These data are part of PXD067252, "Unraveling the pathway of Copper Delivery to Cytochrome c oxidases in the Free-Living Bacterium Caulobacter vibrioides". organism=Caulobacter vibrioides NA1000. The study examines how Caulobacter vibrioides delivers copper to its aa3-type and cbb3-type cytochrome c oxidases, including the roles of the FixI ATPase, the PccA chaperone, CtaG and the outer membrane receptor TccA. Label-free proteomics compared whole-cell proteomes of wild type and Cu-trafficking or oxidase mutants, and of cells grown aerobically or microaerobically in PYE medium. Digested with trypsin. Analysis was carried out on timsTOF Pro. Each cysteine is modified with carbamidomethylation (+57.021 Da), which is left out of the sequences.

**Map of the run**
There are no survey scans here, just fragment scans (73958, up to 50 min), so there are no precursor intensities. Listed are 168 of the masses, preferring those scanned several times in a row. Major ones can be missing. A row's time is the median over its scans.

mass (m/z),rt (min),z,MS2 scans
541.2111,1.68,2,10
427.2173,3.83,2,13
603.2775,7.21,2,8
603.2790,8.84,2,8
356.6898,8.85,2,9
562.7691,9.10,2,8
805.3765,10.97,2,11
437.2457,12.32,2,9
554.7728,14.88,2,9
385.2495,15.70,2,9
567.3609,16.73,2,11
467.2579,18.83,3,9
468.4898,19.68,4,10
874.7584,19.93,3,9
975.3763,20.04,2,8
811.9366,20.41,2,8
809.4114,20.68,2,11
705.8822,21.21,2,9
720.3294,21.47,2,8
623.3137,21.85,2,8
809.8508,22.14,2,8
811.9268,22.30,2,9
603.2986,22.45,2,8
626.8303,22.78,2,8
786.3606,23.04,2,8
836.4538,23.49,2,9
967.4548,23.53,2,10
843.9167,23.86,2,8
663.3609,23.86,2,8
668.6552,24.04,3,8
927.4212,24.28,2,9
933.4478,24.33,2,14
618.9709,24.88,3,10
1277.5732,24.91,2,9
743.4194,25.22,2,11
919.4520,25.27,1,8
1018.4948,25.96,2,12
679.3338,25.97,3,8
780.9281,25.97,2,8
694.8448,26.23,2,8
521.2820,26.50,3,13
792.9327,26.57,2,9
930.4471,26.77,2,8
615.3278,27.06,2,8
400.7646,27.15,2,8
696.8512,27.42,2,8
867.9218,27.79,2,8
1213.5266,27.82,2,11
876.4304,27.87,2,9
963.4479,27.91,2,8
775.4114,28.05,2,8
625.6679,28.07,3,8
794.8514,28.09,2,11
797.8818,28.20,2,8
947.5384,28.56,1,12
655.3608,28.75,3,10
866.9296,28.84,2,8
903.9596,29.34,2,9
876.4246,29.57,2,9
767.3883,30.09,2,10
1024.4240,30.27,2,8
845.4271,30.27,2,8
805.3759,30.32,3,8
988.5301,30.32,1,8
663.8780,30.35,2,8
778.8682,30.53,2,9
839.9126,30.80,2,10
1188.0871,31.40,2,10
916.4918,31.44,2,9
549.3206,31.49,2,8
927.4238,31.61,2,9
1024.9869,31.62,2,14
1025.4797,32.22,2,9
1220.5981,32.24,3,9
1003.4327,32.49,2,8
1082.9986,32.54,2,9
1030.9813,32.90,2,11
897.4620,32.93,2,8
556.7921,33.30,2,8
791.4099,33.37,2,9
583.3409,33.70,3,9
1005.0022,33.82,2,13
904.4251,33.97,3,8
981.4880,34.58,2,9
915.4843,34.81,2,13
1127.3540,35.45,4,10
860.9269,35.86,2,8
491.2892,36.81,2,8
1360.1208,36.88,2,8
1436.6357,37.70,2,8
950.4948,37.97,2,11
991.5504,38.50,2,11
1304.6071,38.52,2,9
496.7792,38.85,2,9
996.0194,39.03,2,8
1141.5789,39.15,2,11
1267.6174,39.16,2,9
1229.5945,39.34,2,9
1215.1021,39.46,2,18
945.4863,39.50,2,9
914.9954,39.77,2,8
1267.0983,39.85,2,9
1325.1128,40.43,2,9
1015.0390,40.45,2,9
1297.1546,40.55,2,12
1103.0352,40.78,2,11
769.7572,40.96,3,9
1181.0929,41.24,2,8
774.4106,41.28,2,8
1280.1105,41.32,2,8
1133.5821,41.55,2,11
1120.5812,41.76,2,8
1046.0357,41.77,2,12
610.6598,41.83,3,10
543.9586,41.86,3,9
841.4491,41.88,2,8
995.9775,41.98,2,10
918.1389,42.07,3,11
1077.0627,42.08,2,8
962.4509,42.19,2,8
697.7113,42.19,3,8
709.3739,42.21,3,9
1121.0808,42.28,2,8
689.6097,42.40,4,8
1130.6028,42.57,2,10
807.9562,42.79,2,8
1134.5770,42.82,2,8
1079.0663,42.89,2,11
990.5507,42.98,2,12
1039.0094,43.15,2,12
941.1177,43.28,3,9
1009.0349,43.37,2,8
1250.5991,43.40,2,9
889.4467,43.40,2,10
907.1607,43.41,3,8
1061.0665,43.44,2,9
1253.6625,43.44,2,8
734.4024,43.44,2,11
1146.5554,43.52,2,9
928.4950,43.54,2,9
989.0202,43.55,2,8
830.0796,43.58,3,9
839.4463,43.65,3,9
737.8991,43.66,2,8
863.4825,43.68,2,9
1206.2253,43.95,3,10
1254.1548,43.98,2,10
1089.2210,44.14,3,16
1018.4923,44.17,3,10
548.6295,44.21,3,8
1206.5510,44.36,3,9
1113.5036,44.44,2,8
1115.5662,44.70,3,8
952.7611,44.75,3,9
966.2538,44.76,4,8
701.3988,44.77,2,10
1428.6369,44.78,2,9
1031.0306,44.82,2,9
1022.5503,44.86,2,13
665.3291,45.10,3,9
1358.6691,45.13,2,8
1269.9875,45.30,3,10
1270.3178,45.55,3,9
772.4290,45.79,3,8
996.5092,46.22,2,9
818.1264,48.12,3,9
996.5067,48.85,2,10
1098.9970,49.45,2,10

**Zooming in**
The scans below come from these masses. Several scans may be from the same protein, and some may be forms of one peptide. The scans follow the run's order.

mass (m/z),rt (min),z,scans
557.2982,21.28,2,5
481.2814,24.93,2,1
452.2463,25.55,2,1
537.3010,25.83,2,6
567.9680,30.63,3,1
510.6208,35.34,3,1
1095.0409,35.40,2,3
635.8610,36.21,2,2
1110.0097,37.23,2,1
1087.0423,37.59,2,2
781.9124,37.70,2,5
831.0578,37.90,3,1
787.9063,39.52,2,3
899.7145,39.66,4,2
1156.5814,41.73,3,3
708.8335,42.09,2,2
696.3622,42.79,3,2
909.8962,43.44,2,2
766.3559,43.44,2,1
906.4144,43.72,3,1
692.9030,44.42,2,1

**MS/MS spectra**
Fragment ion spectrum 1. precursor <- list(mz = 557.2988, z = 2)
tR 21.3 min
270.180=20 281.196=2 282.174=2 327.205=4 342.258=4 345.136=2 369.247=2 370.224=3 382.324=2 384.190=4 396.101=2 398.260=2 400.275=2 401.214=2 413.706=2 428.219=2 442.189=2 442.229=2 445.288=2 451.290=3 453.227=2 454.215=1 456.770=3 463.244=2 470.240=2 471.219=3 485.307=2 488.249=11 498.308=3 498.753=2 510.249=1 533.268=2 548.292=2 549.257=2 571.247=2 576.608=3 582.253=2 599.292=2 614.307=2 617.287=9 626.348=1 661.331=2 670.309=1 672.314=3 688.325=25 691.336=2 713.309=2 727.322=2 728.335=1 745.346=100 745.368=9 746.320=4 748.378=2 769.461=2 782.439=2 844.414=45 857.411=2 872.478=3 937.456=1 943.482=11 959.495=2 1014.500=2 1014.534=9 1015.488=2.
Interpreted peaks: 270.180 [b3] | 369.247 [b4] | 384.190 [y3-NH3] | 401.214 [y3] | 413.706 [y8-H2O++] | 463.244 [y9-H2O++] | 470.240 [y4-H2O] | 471.219 [y4-NH3] | 488.249 [y4] | 498.753 [y10-H2O++] | 548.292 [precursor-H2O++] | 617.287 [y5] | 626.348 [b7] | 670.309 [y6-H2O] | 688.325 [y6] | 745.346 [y7] | 844.414 [y8] | 943.482 [y9]
ID: VAVVGAESPER
Posterior probability: 99%
Protein: FrnE protein (CCNA_01919, A0A0H3C932)

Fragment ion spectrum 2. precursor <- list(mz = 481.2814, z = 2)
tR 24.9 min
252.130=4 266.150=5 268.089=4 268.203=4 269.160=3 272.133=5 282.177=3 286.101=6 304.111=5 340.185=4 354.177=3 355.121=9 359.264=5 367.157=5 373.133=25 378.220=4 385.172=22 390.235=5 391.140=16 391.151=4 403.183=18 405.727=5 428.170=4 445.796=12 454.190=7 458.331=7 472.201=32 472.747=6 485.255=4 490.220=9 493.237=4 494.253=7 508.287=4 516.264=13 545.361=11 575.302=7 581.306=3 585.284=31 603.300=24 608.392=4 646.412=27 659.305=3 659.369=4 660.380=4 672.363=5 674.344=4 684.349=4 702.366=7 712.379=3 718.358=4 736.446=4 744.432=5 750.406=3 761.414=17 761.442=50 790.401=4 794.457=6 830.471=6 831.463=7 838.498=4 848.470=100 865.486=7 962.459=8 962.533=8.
Interpreted peaks: -
ID: no peptide assigned

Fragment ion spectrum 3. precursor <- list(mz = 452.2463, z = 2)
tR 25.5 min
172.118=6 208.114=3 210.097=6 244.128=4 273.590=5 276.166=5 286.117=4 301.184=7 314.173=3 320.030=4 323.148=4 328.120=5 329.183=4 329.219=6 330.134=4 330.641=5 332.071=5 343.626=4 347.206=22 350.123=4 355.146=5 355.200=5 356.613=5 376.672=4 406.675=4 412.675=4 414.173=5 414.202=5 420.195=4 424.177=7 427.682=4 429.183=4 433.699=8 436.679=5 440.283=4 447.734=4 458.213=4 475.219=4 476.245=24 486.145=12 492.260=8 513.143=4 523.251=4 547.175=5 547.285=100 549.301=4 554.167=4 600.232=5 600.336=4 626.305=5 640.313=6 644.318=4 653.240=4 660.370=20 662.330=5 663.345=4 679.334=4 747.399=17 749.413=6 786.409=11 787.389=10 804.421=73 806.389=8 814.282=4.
Interpreted peaks: 244.128 [b3] | 276.166 [y2] | 314.173 [internal-IAE] | 329.183 [internal-GSIA] | 347.206 [y3] | 476.245 [y4] | 547.285 [y5] | 660.370 [y6] | 747.399 [y7] | 786.409 [y8-H2O] | 787.389 [y8-NH3] | 804.421 [y8]
ID: VGSIAEATR
Posterior probability: 99%
Protein: diguanylate cyclase (dgcB, A0A0H3CAN8)

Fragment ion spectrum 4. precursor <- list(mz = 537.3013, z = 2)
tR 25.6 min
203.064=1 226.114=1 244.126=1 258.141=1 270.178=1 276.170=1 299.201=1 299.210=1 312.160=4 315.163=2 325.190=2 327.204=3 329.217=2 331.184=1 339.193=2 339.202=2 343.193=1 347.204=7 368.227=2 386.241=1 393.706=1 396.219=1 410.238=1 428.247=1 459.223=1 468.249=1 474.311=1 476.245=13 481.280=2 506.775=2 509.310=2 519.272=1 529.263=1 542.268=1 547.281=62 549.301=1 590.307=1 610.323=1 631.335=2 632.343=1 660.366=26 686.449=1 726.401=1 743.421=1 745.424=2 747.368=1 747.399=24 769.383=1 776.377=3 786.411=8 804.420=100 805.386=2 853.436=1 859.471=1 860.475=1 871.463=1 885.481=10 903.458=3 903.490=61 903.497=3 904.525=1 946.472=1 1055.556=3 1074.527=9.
Relative to scan 3, this peptide measures about 170.11 Da heavier. Shared peaks include that scan's y2, y3, y4, y5, y6, y7 and y8.
Interpreted peaks: 270.178 [b3] | 276.170 [y2] | 299.210 [a4] | 327.204 [b4] | 347.204 [y3] | 393.706 [y8-H2O++] | 396.219 [b5-H2O] | 459.223 [y4-NH3] | 476.245 [y4] | 509.310 [b6-H2O] | 547.281 [y5] | 660.366 [y6] | 747.399 [y7] | 786.411 [y8-H2O] | 804.420 [y8] | 885.481 [y9-H2O] | 903.490 [y9]
ID: AVVGSIAEATR
Posterior probability: 99%
Protein: diguanylate cyclase (dgcB, A0A0H3CAN8)

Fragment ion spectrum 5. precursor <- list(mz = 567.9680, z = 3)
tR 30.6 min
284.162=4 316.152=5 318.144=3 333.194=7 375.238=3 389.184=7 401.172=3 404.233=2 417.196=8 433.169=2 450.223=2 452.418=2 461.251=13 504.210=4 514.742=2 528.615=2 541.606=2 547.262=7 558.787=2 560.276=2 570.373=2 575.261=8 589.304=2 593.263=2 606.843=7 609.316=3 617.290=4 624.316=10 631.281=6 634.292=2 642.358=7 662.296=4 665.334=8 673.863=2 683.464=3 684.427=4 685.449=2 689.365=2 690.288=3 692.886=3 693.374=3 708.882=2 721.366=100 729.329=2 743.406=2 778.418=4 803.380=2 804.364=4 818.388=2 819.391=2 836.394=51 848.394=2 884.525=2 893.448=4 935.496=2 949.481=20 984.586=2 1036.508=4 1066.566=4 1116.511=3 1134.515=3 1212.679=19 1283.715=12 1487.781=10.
Interpreted peaks: 570.373 [y5] | 606.843 [y11++] | 642.358 [y12++] | 683.464 [y6] | 692.886 [y13++] | 743.406 [y14++] | 984.586 [y9] | 1212.679 [y11] | 1283.715 [y12]
ID: TDTTAPMTEALRPVAK
Posterior probability: 90%
Protein: Conserved hypothetical membrane protein (CCNA_00751, A0A0H3C6I9)

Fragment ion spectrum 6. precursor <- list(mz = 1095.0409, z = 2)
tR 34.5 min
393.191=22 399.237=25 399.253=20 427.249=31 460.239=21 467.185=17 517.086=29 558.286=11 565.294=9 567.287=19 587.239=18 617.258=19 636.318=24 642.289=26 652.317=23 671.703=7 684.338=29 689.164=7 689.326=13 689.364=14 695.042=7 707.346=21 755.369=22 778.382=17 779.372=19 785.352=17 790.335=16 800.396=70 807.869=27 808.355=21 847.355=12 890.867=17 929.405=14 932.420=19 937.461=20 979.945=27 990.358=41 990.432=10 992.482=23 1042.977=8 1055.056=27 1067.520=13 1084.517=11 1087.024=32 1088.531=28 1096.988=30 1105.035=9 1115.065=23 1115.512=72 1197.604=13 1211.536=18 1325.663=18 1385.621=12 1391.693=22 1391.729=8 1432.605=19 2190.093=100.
Interpreted peaks: 393.191 [y3] | 427.249 [b4] | 558.286 [b5] | 636.318 [y6] | 689.326 [y7-H2O] | 707.346 [y7] | 778.382 [y8] | 800.396 [b7] | 807.869 [y17-NH3++] | 937.461 [b9-NH3] | 992.482 [y10] | 1197.604 [b12]
ID: IIAEMNQPGSGVDVAAATAAM[Oxidation]R
Posterior probability: 90%
Protein: Conserved hypothetical membrane protein (CCNA_00751, A0A0H3C6I9)

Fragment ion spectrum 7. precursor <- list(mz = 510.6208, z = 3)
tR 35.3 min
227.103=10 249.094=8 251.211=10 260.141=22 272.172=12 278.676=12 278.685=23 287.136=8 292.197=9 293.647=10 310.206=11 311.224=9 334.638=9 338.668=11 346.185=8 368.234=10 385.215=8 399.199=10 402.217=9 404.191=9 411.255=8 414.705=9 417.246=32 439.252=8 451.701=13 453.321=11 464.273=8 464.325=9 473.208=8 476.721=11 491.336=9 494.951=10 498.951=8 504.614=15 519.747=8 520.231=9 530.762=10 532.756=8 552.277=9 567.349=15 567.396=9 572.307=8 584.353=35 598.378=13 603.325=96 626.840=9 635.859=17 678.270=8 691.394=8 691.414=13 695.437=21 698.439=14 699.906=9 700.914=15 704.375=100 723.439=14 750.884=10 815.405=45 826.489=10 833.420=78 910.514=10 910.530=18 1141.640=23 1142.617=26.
Interpreted peaks: 260.141 [b2] | 287.136 [y2-NH3] | 293.647 [y4-NH3++] | 417.246 [y3] | 439.252 [internal-PVLE] | 453.321 [internal-KKPV] | 464.273 [b8++] | 504.614 [precursor-H2O+++] | 584.353 [b5] | 603.325 [y4] | 635.859 [y10++] | 691.394 [y11-NH3++] | 699.906 [y11++] | 704.375 [y5] | 815.405 [y6-H2O] | 826.489 [b7] | 833.420 [y6] | 910.514 [b8-NH3] | 1142.617 [y9]
ID: MKKPVLETWLER
Posterior probability: 99%
Protein: UPF0114 protein CCNA_01088 (CCNA_01088, A0A0H3C751)

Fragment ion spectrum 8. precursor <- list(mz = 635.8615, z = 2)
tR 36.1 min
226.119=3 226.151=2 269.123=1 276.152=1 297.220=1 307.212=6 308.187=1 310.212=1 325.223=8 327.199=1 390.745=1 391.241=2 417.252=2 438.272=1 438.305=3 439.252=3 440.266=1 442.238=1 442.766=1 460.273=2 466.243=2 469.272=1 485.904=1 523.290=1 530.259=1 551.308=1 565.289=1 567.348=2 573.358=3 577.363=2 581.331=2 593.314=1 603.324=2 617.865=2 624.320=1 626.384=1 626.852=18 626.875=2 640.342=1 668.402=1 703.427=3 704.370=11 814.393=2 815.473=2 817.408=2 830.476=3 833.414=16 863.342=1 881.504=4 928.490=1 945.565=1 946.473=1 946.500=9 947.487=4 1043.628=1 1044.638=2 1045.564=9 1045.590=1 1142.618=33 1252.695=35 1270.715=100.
Relative to scan 7, this peptide measures about 259.13 Da lighter. Shared peaks include that scan's y4, y5, y6 and y9. Moved by the same mass: scan 7's b5 to 325.223 (b3 here), b7 to 567.348 (b5 here).
Interpreted peaks: 226.151 [b2] | 307.212 [b3-H2O] | 310.212 [internal-PVL] | 325.223 [b3] | 438.305 [b4] | 439.252 [internal-PVLE] | 523.290 [y8++] | 530.259 [internal-LETW] | 567.348 [b5] | 603.324 [y4] | 626.852 [precursor-H2O++] | 668.402 [b6] | 704.370 [y5] | 833.414 [y6] | 928.490 [y7-H2O] | 946.500 [y7] | 1045.564 [y8] | 1142.618 [y9] | 1270.715 [precursor]
ID: KPVLETWLER
Posterior probability: 99%
Protein: UPF0114 protein CCNA_01088 (CCNA_01088, A0A0H3C751)

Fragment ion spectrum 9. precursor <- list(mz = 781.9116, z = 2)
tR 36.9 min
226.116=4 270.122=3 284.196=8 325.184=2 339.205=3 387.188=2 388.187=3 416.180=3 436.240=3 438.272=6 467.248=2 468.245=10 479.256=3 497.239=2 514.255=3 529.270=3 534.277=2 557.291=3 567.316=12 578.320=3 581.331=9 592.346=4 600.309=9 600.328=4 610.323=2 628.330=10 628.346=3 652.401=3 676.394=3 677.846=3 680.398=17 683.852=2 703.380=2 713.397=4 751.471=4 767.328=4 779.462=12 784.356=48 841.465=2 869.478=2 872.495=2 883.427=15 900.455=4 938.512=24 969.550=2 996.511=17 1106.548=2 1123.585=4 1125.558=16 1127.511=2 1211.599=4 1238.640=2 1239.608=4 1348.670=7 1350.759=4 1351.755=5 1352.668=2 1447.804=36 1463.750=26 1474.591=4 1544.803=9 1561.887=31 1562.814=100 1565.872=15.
Interpreted peaks: 325.184 [b3] | 339.205 [internal-PQL] | 416.180 [y3-NH3] | 438.272 [b4] | 468.245 [internal-PQLE] | 567.316 [b5] | 581.331 [internal-PQLEI] | 652.401 [a6] | 680.398 [b6] | 683.852 [y12++] | 751.471 [a7] | 767.328 [y7-NH3] | 779.462 [b7] | 784.356 [y7] | 883.427 [y8] | 996.511 [y9] | 1125.558 [y10] | 1238.640 [y11] | 1348.670 [y12-H2O] | 1463.750 [y13] | 1562.814 [precursor]
ID: VPQLEIVPNS[Dehydrated]AEER
Posterior probability: 60%
Other contenders: VPQLEIVPNSAE[Dehydrated]ER, probability 15%; VPQLEIVPNSAEE[Dehydrated]R, probability 15%
Positional isomers that this scan does not fully resolve.
Protein: Alpha-S1-casein (CSN1S1, P02662, Bos taurus), a common contaminant

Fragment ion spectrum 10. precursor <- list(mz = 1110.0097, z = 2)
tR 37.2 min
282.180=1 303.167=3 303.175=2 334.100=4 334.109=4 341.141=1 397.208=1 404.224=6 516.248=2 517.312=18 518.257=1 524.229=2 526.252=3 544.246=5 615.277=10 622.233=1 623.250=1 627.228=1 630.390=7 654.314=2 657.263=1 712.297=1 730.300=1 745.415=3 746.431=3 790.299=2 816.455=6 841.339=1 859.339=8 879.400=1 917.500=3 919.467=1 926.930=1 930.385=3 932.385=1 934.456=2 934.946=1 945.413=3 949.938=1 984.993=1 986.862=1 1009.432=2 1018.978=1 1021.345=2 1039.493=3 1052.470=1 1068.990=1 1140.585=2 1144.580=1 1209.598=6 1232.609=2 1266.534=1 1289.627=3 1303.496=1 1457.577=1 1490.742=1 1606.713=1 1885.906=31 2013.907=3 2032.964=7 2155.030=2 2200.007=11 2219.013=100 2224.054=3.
Interpreted peaks: 282.180 [internal-PIA] | 303.175 [y2] | 334.109 [b3] | 397.208 [internal-PIAD] | 404.224 [y3] | 516.248 [a5] | 517.312 [y4] | 526.252 [internal-PIADE] | 544.246 [b5] | 615.277 [b6] | 630.390 [y5] | 712.297 [b7-H2O] | 730.300 [b7] | 745.415 [y6] | 816.455 [y7] | 841.339 [b8-H2O] | 859.339 [b8] | 917.500 [y8] | 930.385 [b9] | 934.456 [y18-H2O++] | 934.946 [y18-NH3++] | 1232.609 [y11] | 1289.627 [y12] | 1885.906 [y18] | 2032.964 [y19] | 2219.013 [precursor]
ID: DAM[Oxidation]PIADEAGDEATADLLTQR
Posterior probability: 99%
Protein: Non-specific DNA-binding protein Dps/iron-binding ferritin-like antioxidant protein/ferroxidase (CCNA_02966, A0A0H3CBW7)

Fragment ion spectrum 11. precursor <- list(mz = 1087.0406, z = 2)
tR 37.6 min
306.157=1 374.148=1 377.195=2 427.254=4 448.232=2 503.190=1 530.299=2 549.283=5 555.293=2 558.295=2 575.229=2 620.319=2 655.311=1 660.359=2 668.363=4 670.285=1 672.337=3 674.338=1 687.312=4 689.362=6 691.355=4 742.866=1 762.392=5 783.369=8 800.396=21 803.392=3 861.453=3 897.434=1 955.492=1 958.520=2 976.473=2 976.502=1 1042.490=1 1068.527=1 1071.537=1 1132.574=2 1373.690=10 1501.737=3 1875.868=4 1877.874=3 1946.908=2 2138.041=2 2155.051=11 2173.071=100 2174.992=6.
Compared with scan 6, the neutral mass is about 16.00 Da lighter. The peaks in common include scan 6's b4, b5 and b7. Shifted by that mass: that scan's y3 to 377.195, y6 to 620.319, y7 to 691.355, y8 to 762.392.
Interpreted peaks: 306.157 [y2] | 374.148 [internal-MNQ] | 377.195 [y3] | 427.254 [b4] | 448.232 [y4] | 503.190 [internal-EMNQ] | 530.299 [a5] | 549.283 [y5] | 558.295 [b5] | 620.319 [y6] | 655.311 [b6-NH3] | 672.337 [b6] | 691.355 [y7] | 742.866 [y16-NH3++] | 762.392 [y8] | 783.369 [b7-NH3] | 800.396 [b7] | 861.453 [y9] | 1132.574 [y12] | 1373.690 [y15] | 1501.737 [y16] | 1875.868 [y19] | 1946.908 [y20] | 2173.071 [precursor]
ID: IIAEMNQPGSGVDVAAATAAMR
Posterior probability: 99%
Protein: Conserved hypothetical membrane protein (CCNA_00751, A0A0H3C6I9)

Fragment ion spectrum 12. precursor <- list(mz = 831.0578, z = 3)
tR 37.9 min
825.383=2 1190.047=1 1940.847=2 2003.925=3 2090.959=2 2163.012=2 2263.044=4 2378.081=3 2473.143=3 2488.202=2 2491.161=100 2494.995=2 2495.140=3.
Interpreted peaks: 825.383 [precursor-NH3+++] | 1940.847 [b17] | 2003.925 [y17] | 2090.959 [y18] | 2263.044 [y20] | 2378.081 [y21] | 2491.161 [precursor]
ID: IDTASHEDRPEWMGTVDFSGLK
Posterior probability: 60%
Protein: UPF0114 protein CCNA_01088 (CCNA_01088, A0A0H3C751), if the peptide is right

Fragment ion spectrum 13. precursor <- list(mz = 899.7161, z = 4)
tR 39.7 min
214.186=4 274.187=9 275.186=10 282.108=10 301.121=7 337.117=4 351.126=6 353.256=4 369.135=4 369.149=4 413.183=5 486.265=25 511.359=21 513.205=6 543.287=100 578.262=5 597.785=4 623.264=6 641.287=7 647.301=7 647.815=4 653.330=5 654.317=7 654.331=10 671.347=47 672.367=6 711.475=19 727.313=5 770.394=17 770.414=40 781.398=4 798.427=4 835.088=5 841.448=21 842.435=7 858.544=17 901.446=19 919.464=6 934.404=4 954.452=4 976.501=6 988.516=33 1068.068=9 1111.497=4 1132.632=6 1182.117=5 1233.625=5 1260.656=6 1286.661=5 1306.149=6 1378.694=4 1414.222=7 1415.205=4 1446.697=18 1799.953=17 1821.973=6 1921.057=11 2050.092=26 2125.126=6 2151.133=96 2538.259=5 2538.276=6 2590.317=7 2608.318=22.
Interpreted peaks: 274.187 [y2] | 486.265 [y4] | 511.359 [b5] | 543.287 [y5] | 641.287 [internal-PNADDK] | 653.330 [y6-H2O] | 654.317 [y6-NH3] | 671.347 [y6] | 711.475 [b7] | 770.414 [y7] | 841.448 [y8] | 858.544 [b8] | 988.516 [y9] | 1182.117 [b22++] | 1233.625 [y12] | 1821.973 [b17] | 1921.057 [b18] | 2050.092 [b19] | 2151.133 [b20] | 2590.317 [b25-H2O] | 2608.318 [b25]
ID: KILGVTVFPNADDKPPEVETPDSSAFAVQGPDVR
Posterior probability: 90%
Protein: Methylmalonyl-CoA mutase beta subunit (CCNA_02458, A0A0H3C946)

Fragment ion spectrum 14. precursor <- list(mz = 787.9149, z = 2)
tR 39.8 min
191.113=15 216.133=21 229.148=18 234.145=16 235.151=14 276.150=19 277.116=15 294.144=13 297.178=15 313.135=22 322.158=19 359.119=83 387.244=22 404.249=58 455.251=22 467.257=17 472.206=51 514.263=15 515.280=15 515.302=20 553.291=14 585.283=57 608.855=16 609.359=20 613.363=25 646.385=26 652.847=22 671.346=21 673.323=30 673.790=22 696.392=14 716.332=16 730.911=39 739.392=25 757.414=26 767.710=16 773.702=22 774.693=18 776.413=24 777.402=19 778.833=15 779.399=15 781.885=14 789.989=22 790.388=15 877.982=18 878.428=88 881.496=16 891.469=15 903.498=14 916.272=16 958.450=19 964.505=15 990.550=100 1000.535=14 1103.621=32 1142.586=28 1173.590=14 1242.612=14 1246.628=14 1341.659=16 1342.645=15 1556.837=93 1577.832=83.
Interpreted peaks: 216.133 [y2-H2O] | 234.145 [y2] | 359.119 [b4] | 404.249 [y4] | 472.206 [b5] | 515.280 [y5-H2O] | 585.283 [b6] | 608.855 [y11++] | 609.359 [y11++ isotope] | 646.385 [y6] | 671.346 [b13++] | 757.414 [y7-H2O] | 779.399 [precursor-NH3++] | 903.498 [y8] | 990.550 [y9] | 1103.621 [y10] | 1242.612 [b12]
ID: DAGDILSKELEAVSK
Posterior probability: 50%
Other contenders: DAGDLLSKELEAVSK, probability 50%
These differ only by I and L, which have the same mass.
Protein: diguanylate cyclase (dgcB, A0A0H3CAN8)

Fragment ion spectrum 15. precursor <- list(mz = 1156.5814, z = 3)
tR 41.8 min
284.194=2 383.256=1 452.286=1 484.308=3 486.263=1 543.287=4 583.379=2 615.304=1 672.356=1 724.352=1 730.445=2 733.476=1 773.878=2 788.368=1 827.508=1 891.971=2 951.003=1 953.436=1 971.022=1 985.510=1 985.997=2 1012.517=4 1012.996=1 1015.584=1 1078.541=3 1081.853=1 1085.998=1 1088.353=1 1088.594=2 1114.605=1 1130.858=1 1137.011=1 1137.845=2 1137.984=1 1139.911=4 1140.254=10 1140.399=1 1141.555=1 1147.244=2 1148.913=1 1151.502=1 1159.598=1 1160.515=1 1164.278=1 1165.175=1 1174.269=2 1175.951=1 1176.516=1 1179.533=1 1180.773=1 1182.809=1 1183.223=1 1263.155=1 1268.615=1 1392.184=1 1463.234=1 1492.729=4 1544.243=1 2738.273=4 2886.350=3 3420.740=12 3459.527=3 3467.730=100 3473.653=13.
Against scan 13, this peptide measures about 128.11 Da lighter. Shared peaks include scan 13's y4 and y5. Shifted by that mass: that scan's b8 to 730.445 (b7 here).
Interpreted peaks: 284.194 [b3] | 484.308 [b5] | 486.263 [y4] | 543.287 [y5] | 583.379 [b6] | 730.445 [b7] | 773.878 [y15++] | 827.508 [b8] | 1463.234 [b28++] | 1492.729 [y28++] | 2738.273 [y26] | 3467.730 [precursor]
ID: ILGVTVFPNADDKPPEVETPDSSAFAVQGPDVR
Posterior probability: 90%
Protein: Methylmalonyl-CoA mutase beta subunit (CCNA_02458, A0A0H3C946)

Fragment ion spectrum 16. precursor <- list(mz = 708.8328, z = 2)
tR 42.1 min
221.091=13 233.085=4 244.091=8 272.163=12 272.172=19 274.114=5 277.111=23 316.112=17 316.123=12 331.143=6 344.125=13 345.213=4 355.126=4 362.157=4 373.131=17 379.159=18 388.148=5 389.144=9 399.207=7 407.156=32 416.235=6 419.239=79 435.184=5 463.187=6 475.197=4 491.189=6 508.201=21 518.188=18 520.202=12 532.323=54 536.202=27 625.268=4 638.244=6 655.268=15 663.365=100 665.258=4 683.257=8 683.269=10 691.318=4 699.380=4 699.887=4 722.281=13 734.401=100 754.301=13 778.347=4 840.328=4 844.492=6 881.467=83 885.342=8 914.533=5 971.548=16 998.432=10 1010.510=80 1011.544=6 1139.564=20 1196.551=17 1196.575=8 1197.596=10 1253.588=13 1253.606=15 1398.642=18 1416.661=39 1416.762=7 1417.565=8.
Interpreted peaks: 221.091 [b2] | 244.091 [internal-GGE] | 272.172 [y2] | 316.112 [internal-GEE] | 379.159 [a4] | 389.144 [b4-H2O] | 407.156 [b4] | 419.239 [y3] | 508.201 [a5] | 518.188 [b5-H2O] | 532.323 [y4] | 536.202 [b5] | 655.268 [a6] | 663.365 [y5] | 665.258 [b6-H2O] | 683.269 [b6] | 734.401 [y6] | 754.301 [b7] | 881.467 [y7] | 885.342 [b8] | 998.432 [b9] | 1010.510 [y8] | 1139.564 [y9] | 1196.575 [y10] | 1253.606 [y11] | 1416.661 [precursor]
ID: YGGEEFAMIFPR
Posterior probability: 99%
Protein: diguanylate cyclase (dgcB, A0A0H3CAN8)

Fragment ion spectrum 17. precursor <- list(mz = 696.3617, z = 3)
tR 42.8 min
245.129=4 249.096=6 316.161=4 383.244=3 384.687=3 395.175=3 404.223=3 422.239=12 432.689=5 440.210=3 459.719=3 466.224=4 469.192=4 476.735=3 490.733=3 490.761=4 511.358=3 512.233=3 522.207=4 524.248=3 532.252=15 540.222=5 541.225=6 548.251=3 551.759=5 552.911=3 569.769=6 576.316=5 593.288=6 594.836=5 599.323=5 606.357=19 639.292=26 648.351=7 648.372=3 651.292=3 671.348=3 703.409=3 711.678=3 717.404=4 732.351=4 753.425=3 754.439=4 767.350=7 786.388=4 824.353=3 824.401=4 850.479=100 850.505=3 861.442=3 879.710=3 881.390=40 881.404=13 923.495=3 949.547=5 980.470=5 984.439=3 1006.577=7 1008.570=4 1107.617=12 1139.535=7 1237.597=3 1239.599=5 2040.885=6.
Interpreted peaks: 245.129 [internal-PF] | 249.096 [b2-H2O] | 422.239 [y4] | 432.689 [b9-NH3++] | 469.192 [b4] | 490.733 [b10++] | 522.207 [b5-H2O] | 532.252 [b11-H2O++] | 540.222 [b5] | 569.769 [b12++] | 576.316 [internal-PFAIF] | 594.836 [y12-H2O++] | 606.357 [y6] | 639.292 [b6] | 732.351 [b15-H2O++] | 753.425 [y7] | 767.350 [b7] | 850.479 [y8] | 881.390 [b9] | 949.547 [y9] | 980.470 [b10] | 1006.577 [y10] | 1107.617 [y11] | 1237.597 [b13]
ID: EHAMAVQGGVTGVPFAIFAGK
Posterior probability: 99%
Protein: FrnE protein (CCNA_01919, A0A0H3C932)

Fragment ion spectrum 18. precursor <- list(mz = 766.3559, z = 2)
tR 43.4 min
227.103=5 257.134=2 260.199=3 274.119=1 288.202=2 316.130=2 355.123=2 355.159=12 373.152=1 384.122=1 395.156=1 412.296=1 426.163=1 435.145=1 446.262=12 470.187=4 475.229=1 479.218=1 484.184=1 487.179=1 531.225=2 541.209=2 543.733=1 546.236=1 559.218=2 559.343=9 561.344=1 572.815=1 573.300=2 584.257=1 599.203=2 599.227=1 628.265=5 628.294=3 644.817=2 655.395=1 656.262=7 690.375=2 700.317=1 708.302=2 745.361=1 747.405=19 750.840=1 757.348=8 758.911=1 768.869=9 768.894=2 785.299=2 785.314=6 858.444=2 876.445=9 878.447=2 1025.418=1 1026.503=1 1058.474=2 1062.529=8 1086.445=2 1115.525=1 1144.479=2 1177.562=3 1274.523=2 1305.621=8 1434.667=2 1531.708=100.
Interpreted peaks: 227.103 [b2] | 260.199 [y2] | 355.159 [b3] | 373.152 [internal-WEG] | 446.262 [y4] | 470.187 [b4] | 559.218 [internal-EQDW] | 559.343 [y5] | 656.262 [b5] | 690.375 [y6] | 747.405 [y7] | 757.348 [precursor-H2O++] | 785.314 [b6] | 858.444 [y8-H2O] | 876.445 [y8] | 1062.529 [y9] | 1086.445 [b9] | 1177.562 [y10] | 1305.621 [y11] | 1434.667 [y12] | 1531.708 [precursor]
ID: PEQDWEGMIGELK
Posterior probability: 99%
Protein: Non-specific DNA-binding protein Dps/iron-binding ferritin-like antioxidant protein/ferroxidase (CCNA_02966, A0A0H3CBW7)

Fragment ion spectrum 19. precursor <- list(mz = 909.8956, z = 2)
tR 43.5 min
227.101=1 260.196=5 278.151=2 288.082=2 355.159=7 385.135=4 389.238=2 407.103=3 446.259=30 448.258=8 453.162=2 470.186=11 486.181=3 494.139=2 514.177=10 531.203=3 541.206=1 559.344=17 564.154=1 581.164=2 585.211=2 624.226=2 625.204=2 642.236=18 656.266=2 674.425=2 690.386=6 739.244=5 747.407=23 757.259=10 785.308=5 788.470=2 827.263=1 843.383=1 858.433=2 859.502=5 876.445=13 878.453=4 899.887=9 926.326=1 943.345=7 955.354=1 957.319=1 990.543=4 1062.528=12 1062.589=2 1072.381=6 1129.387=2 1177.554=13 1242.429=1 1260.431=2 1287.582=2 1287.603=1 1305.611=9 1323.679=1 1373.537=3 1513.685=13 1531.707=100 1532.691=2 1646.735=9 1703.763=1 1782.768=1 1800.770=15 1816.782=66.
Relative to scan 18, this peptide measures about 287.08 Da heavier. The peaks in common include that scan's y4, y5, y6, y7, y8, y9, y10 and y11. Shifted by that mass: scan 18's b2 to 514.177 (b5 here), b3 to 642.236 (b6 here), b4 to 757.259 (b7 here), b5 to 943.345 (b8 here), b6 to 1072.381 (b9 here).
Interpreted peaks: 227.101 [internal-PE] | 260.196 [y2] | 288.082 [b3] | 355.159 [internal-PEQ] | 385.135 [b4] | 389.238 [y3] | 446.259 [y4] | 470.186 [internal-DPEQ] | 486.181 [a5] | 514.177 [b5] | 559.344 [y5] | 624.226 [b6-H2O] | 625.204 [b6-NH3] | 642.236 [b6] | 656.266 [internal-PEQDW] | 690.386 [y6] | 739.244 [b7-H2O] | 747.407 [y7] | 757.259 [b7] | 785.308 [internal-PEQDWE] | 843.383 [y15-H2O++] | 858.433 [y8-H2O] | 876.445 [y8] | 943.345 [b8] | 1062.528 [y9] | 1072.381 [b9] | 1177.554 [y10] | 1242.429 [b11-H2O] | 1287.603 [y11-H2O] | 1305.611 [y11] | 1373.537 [b12] | 1513.685 [y13-H2O] | 1531.707 [y13] | 1646.735 [y14] | 1703.763 [y15]
ID: DGDPEQDWEGMIGELK
Posterior probability: 99%
Protein: Non-specific DNA-binding protein Dps/iron-binding ferritin-like antioxidant protein/ferroxidase (CCNA_02966, A0A0H3CBW7)
Likely interfering peptide: MDCSSSSAMANLIGIMK (2+, m/z 908.41): 278.151 [y2] | 407.103 [b3] | 448.258 [y4] | 494.139 [b4] | 581.164 [b5] | 674.425 [y6] | 788.470 [y7] | 859.502 [y8] | 990.543 [y9]

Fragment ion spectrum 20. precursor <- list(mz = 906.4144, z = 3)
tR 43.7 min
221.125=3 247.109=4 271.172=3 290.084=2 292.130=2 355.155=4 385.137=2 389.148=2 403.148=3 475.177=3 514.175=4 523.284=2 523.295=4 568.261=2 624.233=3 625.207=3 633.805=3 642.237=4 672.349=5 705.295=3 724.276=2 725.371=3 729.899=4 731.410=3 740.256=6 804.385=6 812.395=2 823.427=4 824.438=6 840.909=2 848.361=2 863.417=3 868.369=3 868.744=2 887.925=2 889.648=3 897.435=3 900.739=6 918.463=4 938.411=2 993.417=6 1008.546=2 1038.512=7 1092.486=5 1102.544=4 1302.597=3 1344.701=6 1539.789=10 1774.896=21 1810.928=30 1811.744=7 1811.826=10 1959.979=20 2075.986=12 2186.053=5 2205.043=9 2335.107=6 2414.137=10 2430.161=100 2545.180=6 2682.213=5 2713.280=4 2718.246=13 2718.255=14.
Relative to scan 19, the neutral mass is about 898.44 Da heavier. Shared peaks include that scan's b4, b5 and b6. Shifted by that mass: scan 19's y4 to 1344.701 (y12 here), y8 to 1774.896 (y16 here), y10 to 2075.986 (y18 here), y13 to 2430.161 (y21 here), y14 to 2545.180 (y22 here).
Interpreted peaks: 271.172 [y2-NH3] | 385.137 [b4] | 514.175 [b5] | 523.284 [y9++] | 624.233 [b6-H2O] | 625.207 [b6-NH3] | 642.237 [b6] | 731.410 [y6] | 823.427 [y15++] | 900.739 [precursor-NH3+++] | 1038.512 [y18++] | 1102.544 [y19++] | 1344.701 [y12] | 1774.896 [y16] | 2075.986 [y18] | 2186.053 [y19-H2O] | 2430.161 [y21] | 2545.180 [y22]
ID: DGDPEQDWEGMIGELKADNETVIR
Posterior probability: 90%
Protein: Non-specific DNA-binding protein Dps/iron-binding ferritin-like antioxidant protein/ferroxidase (CCNA_02966, A0A0H3CBW7)

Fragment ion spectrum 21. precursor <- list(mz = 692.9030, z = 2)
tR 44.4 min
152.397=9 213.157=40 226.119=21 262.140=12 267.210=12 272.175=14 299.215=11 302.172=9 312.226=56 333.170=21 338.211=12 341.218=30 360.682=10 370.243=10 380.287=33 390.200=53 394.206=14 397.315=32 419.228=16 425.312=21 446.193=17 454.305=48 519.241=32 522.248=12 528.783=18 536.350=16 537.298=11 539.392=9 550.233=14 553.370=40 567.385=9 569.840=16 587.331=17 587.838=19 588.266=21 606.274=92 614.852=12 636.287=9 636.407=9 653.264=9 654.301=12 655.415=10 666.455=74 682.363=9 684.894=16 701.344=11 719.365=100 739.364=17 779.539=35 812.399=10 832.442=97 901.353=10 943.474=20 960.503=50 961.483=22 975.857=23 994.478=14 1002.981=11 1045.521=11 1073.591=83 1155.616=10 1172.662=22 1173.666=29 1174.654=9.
Interpreted peaks: 213.157 [b2] | 262.140 [y2] | 312.226 [b3] | 341.218 [internal-VLQ] | 390.200 [y4] | 397.315 [a4] | 425.312 [b4] | 454.305 [internal-VLQL] | 519.241 [y5] | 528.783 [y10-NH3++] | 536.350 [b5-NH3] | 537.298 [y10++] | 553.370 [b5] | 588.266 [y6-H2O] | 606.274 [y6] | 666.455 [b6] | 701.344 [y7-H2O] | 719.365 [y7] | 779.539 [b7] | 832.442 [y8] | 943.474 [y9-NH3] | 960.503 [y9] | 1073.591 [y10] | 1155.616 [y11-NH3] | 1172.662 [y11] | 1173.666 [y11 isotope]
ID: LVVLQLLSEGADK
Posterior probability: 99%
Protein: FrnE protein (CCNA_01919, A0A0H3C932)

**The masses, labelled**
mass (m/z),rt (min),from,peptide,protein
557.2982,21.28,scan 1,VAVVGAESPER,FrnE protein (A0A0H3C932)
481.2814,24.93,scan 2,unlabelled,-
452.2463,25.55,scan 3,VGSIAEATR,dgcB
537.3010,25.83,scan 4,AVVGSIAEATR,dgcB
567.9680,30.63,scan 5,TDTTAPMTEALRPVAK,Conserved hypothetical membrane protein (A0A0H3C6I9)
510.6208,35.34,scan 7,MKKPVLETWLER,UPF0114 protein CCNA_01088 (A0A0H3C751)
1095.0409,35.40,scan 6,IIAEMNQPGSGVDVAAATAAM[Oxidation]R,Conserved hypothetical membrane protein (A0A0H3C6I9)
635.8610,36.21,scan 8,KPVLETWLER,UPF0114 protein CCNA_01088 (A0A0H3C751)
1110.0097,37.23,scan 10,DAM[Oxidation]PIADEAGDEATADLLTQR,Non-specific DNA-binding protein Dps/iron-binding ferritin-like antioxidant protein/ferroxidase (A0A0H3CBW7)
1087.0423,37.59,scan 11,IIAEMNQPGSGVDVAAATAAMR,Conserved hypothetical membrane protein (A0A0H3C6I9)
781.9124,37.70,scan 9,VPQLEIVPNS[Dehydrated]AEER (site uncertain),"CSN1S1 of Bos taurus, a contaminant"
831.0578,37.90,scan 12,IDTASHEDRPEWMGTVDFSGLK (uncertain),"UPF0114 protein CCNA_01088 (A0A0H3C751), if the peptide is right"
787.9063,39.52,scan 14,DAGDILSKELEAVSK (I or L uncertain),dgcB
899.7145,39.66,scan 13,KILGVTVFPNADDKPPEVETPDSSAFAVQGPDVR,Methylmalonyl-CoA mutase beta subunit (A0A0H3C946)
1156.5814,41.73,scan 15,ILGVTVFPNADDKPPEVETPDSSAFAVQGPDVR,Methylmalonyl-CoA mutase beta subunit (A0A0H3C946)
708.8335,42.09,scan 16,YGGEEFAMIFPR,dgcB
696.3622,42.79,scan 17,EHAMAVQGGVTGVPFAIFAGK,FrnE protein (A0A0H3C932)
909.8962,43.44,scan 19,DGDPEQDWEGMIGELK,Non-specific DNA-binding protein Dps/iron-binding ferritin-like antioxidant protein/ferroxidase (A0A0H3CBW7)
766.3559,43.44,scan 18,PEQDWEGMIGELK,Non-specific DNA-binding protein Dps/iron-binding ferritin-like antioxidant protein/ferroxidase (A0A0H3CBW7)
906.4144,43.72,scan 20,DGDPEQDWEGMIGELKADNETVIR,Non-specific DNA-binding protein Dps/iron-binding ferritin-like antioxidant protein/ferroxidase (A0A0H3CBW7)
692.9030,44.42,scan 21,LVVLQLLSEGADK,FrnE protein (A0A0H3C932)

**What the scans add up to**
- Scans 1, 17 and 21: 3 peptides of FrnE protein (CCNA_01919, A0A0H3C932). These scans cover residues 154-166 and 172-203 of its 214 residues.
- Scans 3, 4, 14 and 16: 4 peptides of diguanylate cyclase (dgcB, A0A0H3CAN8). These scans cover residues 88-102, 136-146 and 258-269 of its 353 residues.
- Scans 5, 6 and 11: 2 peptides of Conserved hypothetical membrane protein (CCNA_00751, A0A0H3C6I9). These scans cover residues 2-17 and 185-206 of its 413 residues.
- Scans 7 and 8: 2 peptides of UPF0114 protein CCNA_01088 (CCNA_01088, A0A0H3C751). These scans cover residues 1-12 of its 175 residues. Scan 12 may belong here too.
- Scans 10, 18, 19 and 20: 4 peptides of Non-specific DNA-binding protein Dps/iron-binding ferritin-like antioxidant protein/ferroxidase (CCNA_02966, A0A0H3CBW7). These scans cover residues 94-117 and 121-141 of its 159 residues.
- Scans 13 and 15: 2 peptides of Methylmalonyl-CoA mutase beta subunit (CCNA_02458, A0A0H3C946). These scans cover residues 427-460 of its 483 residues.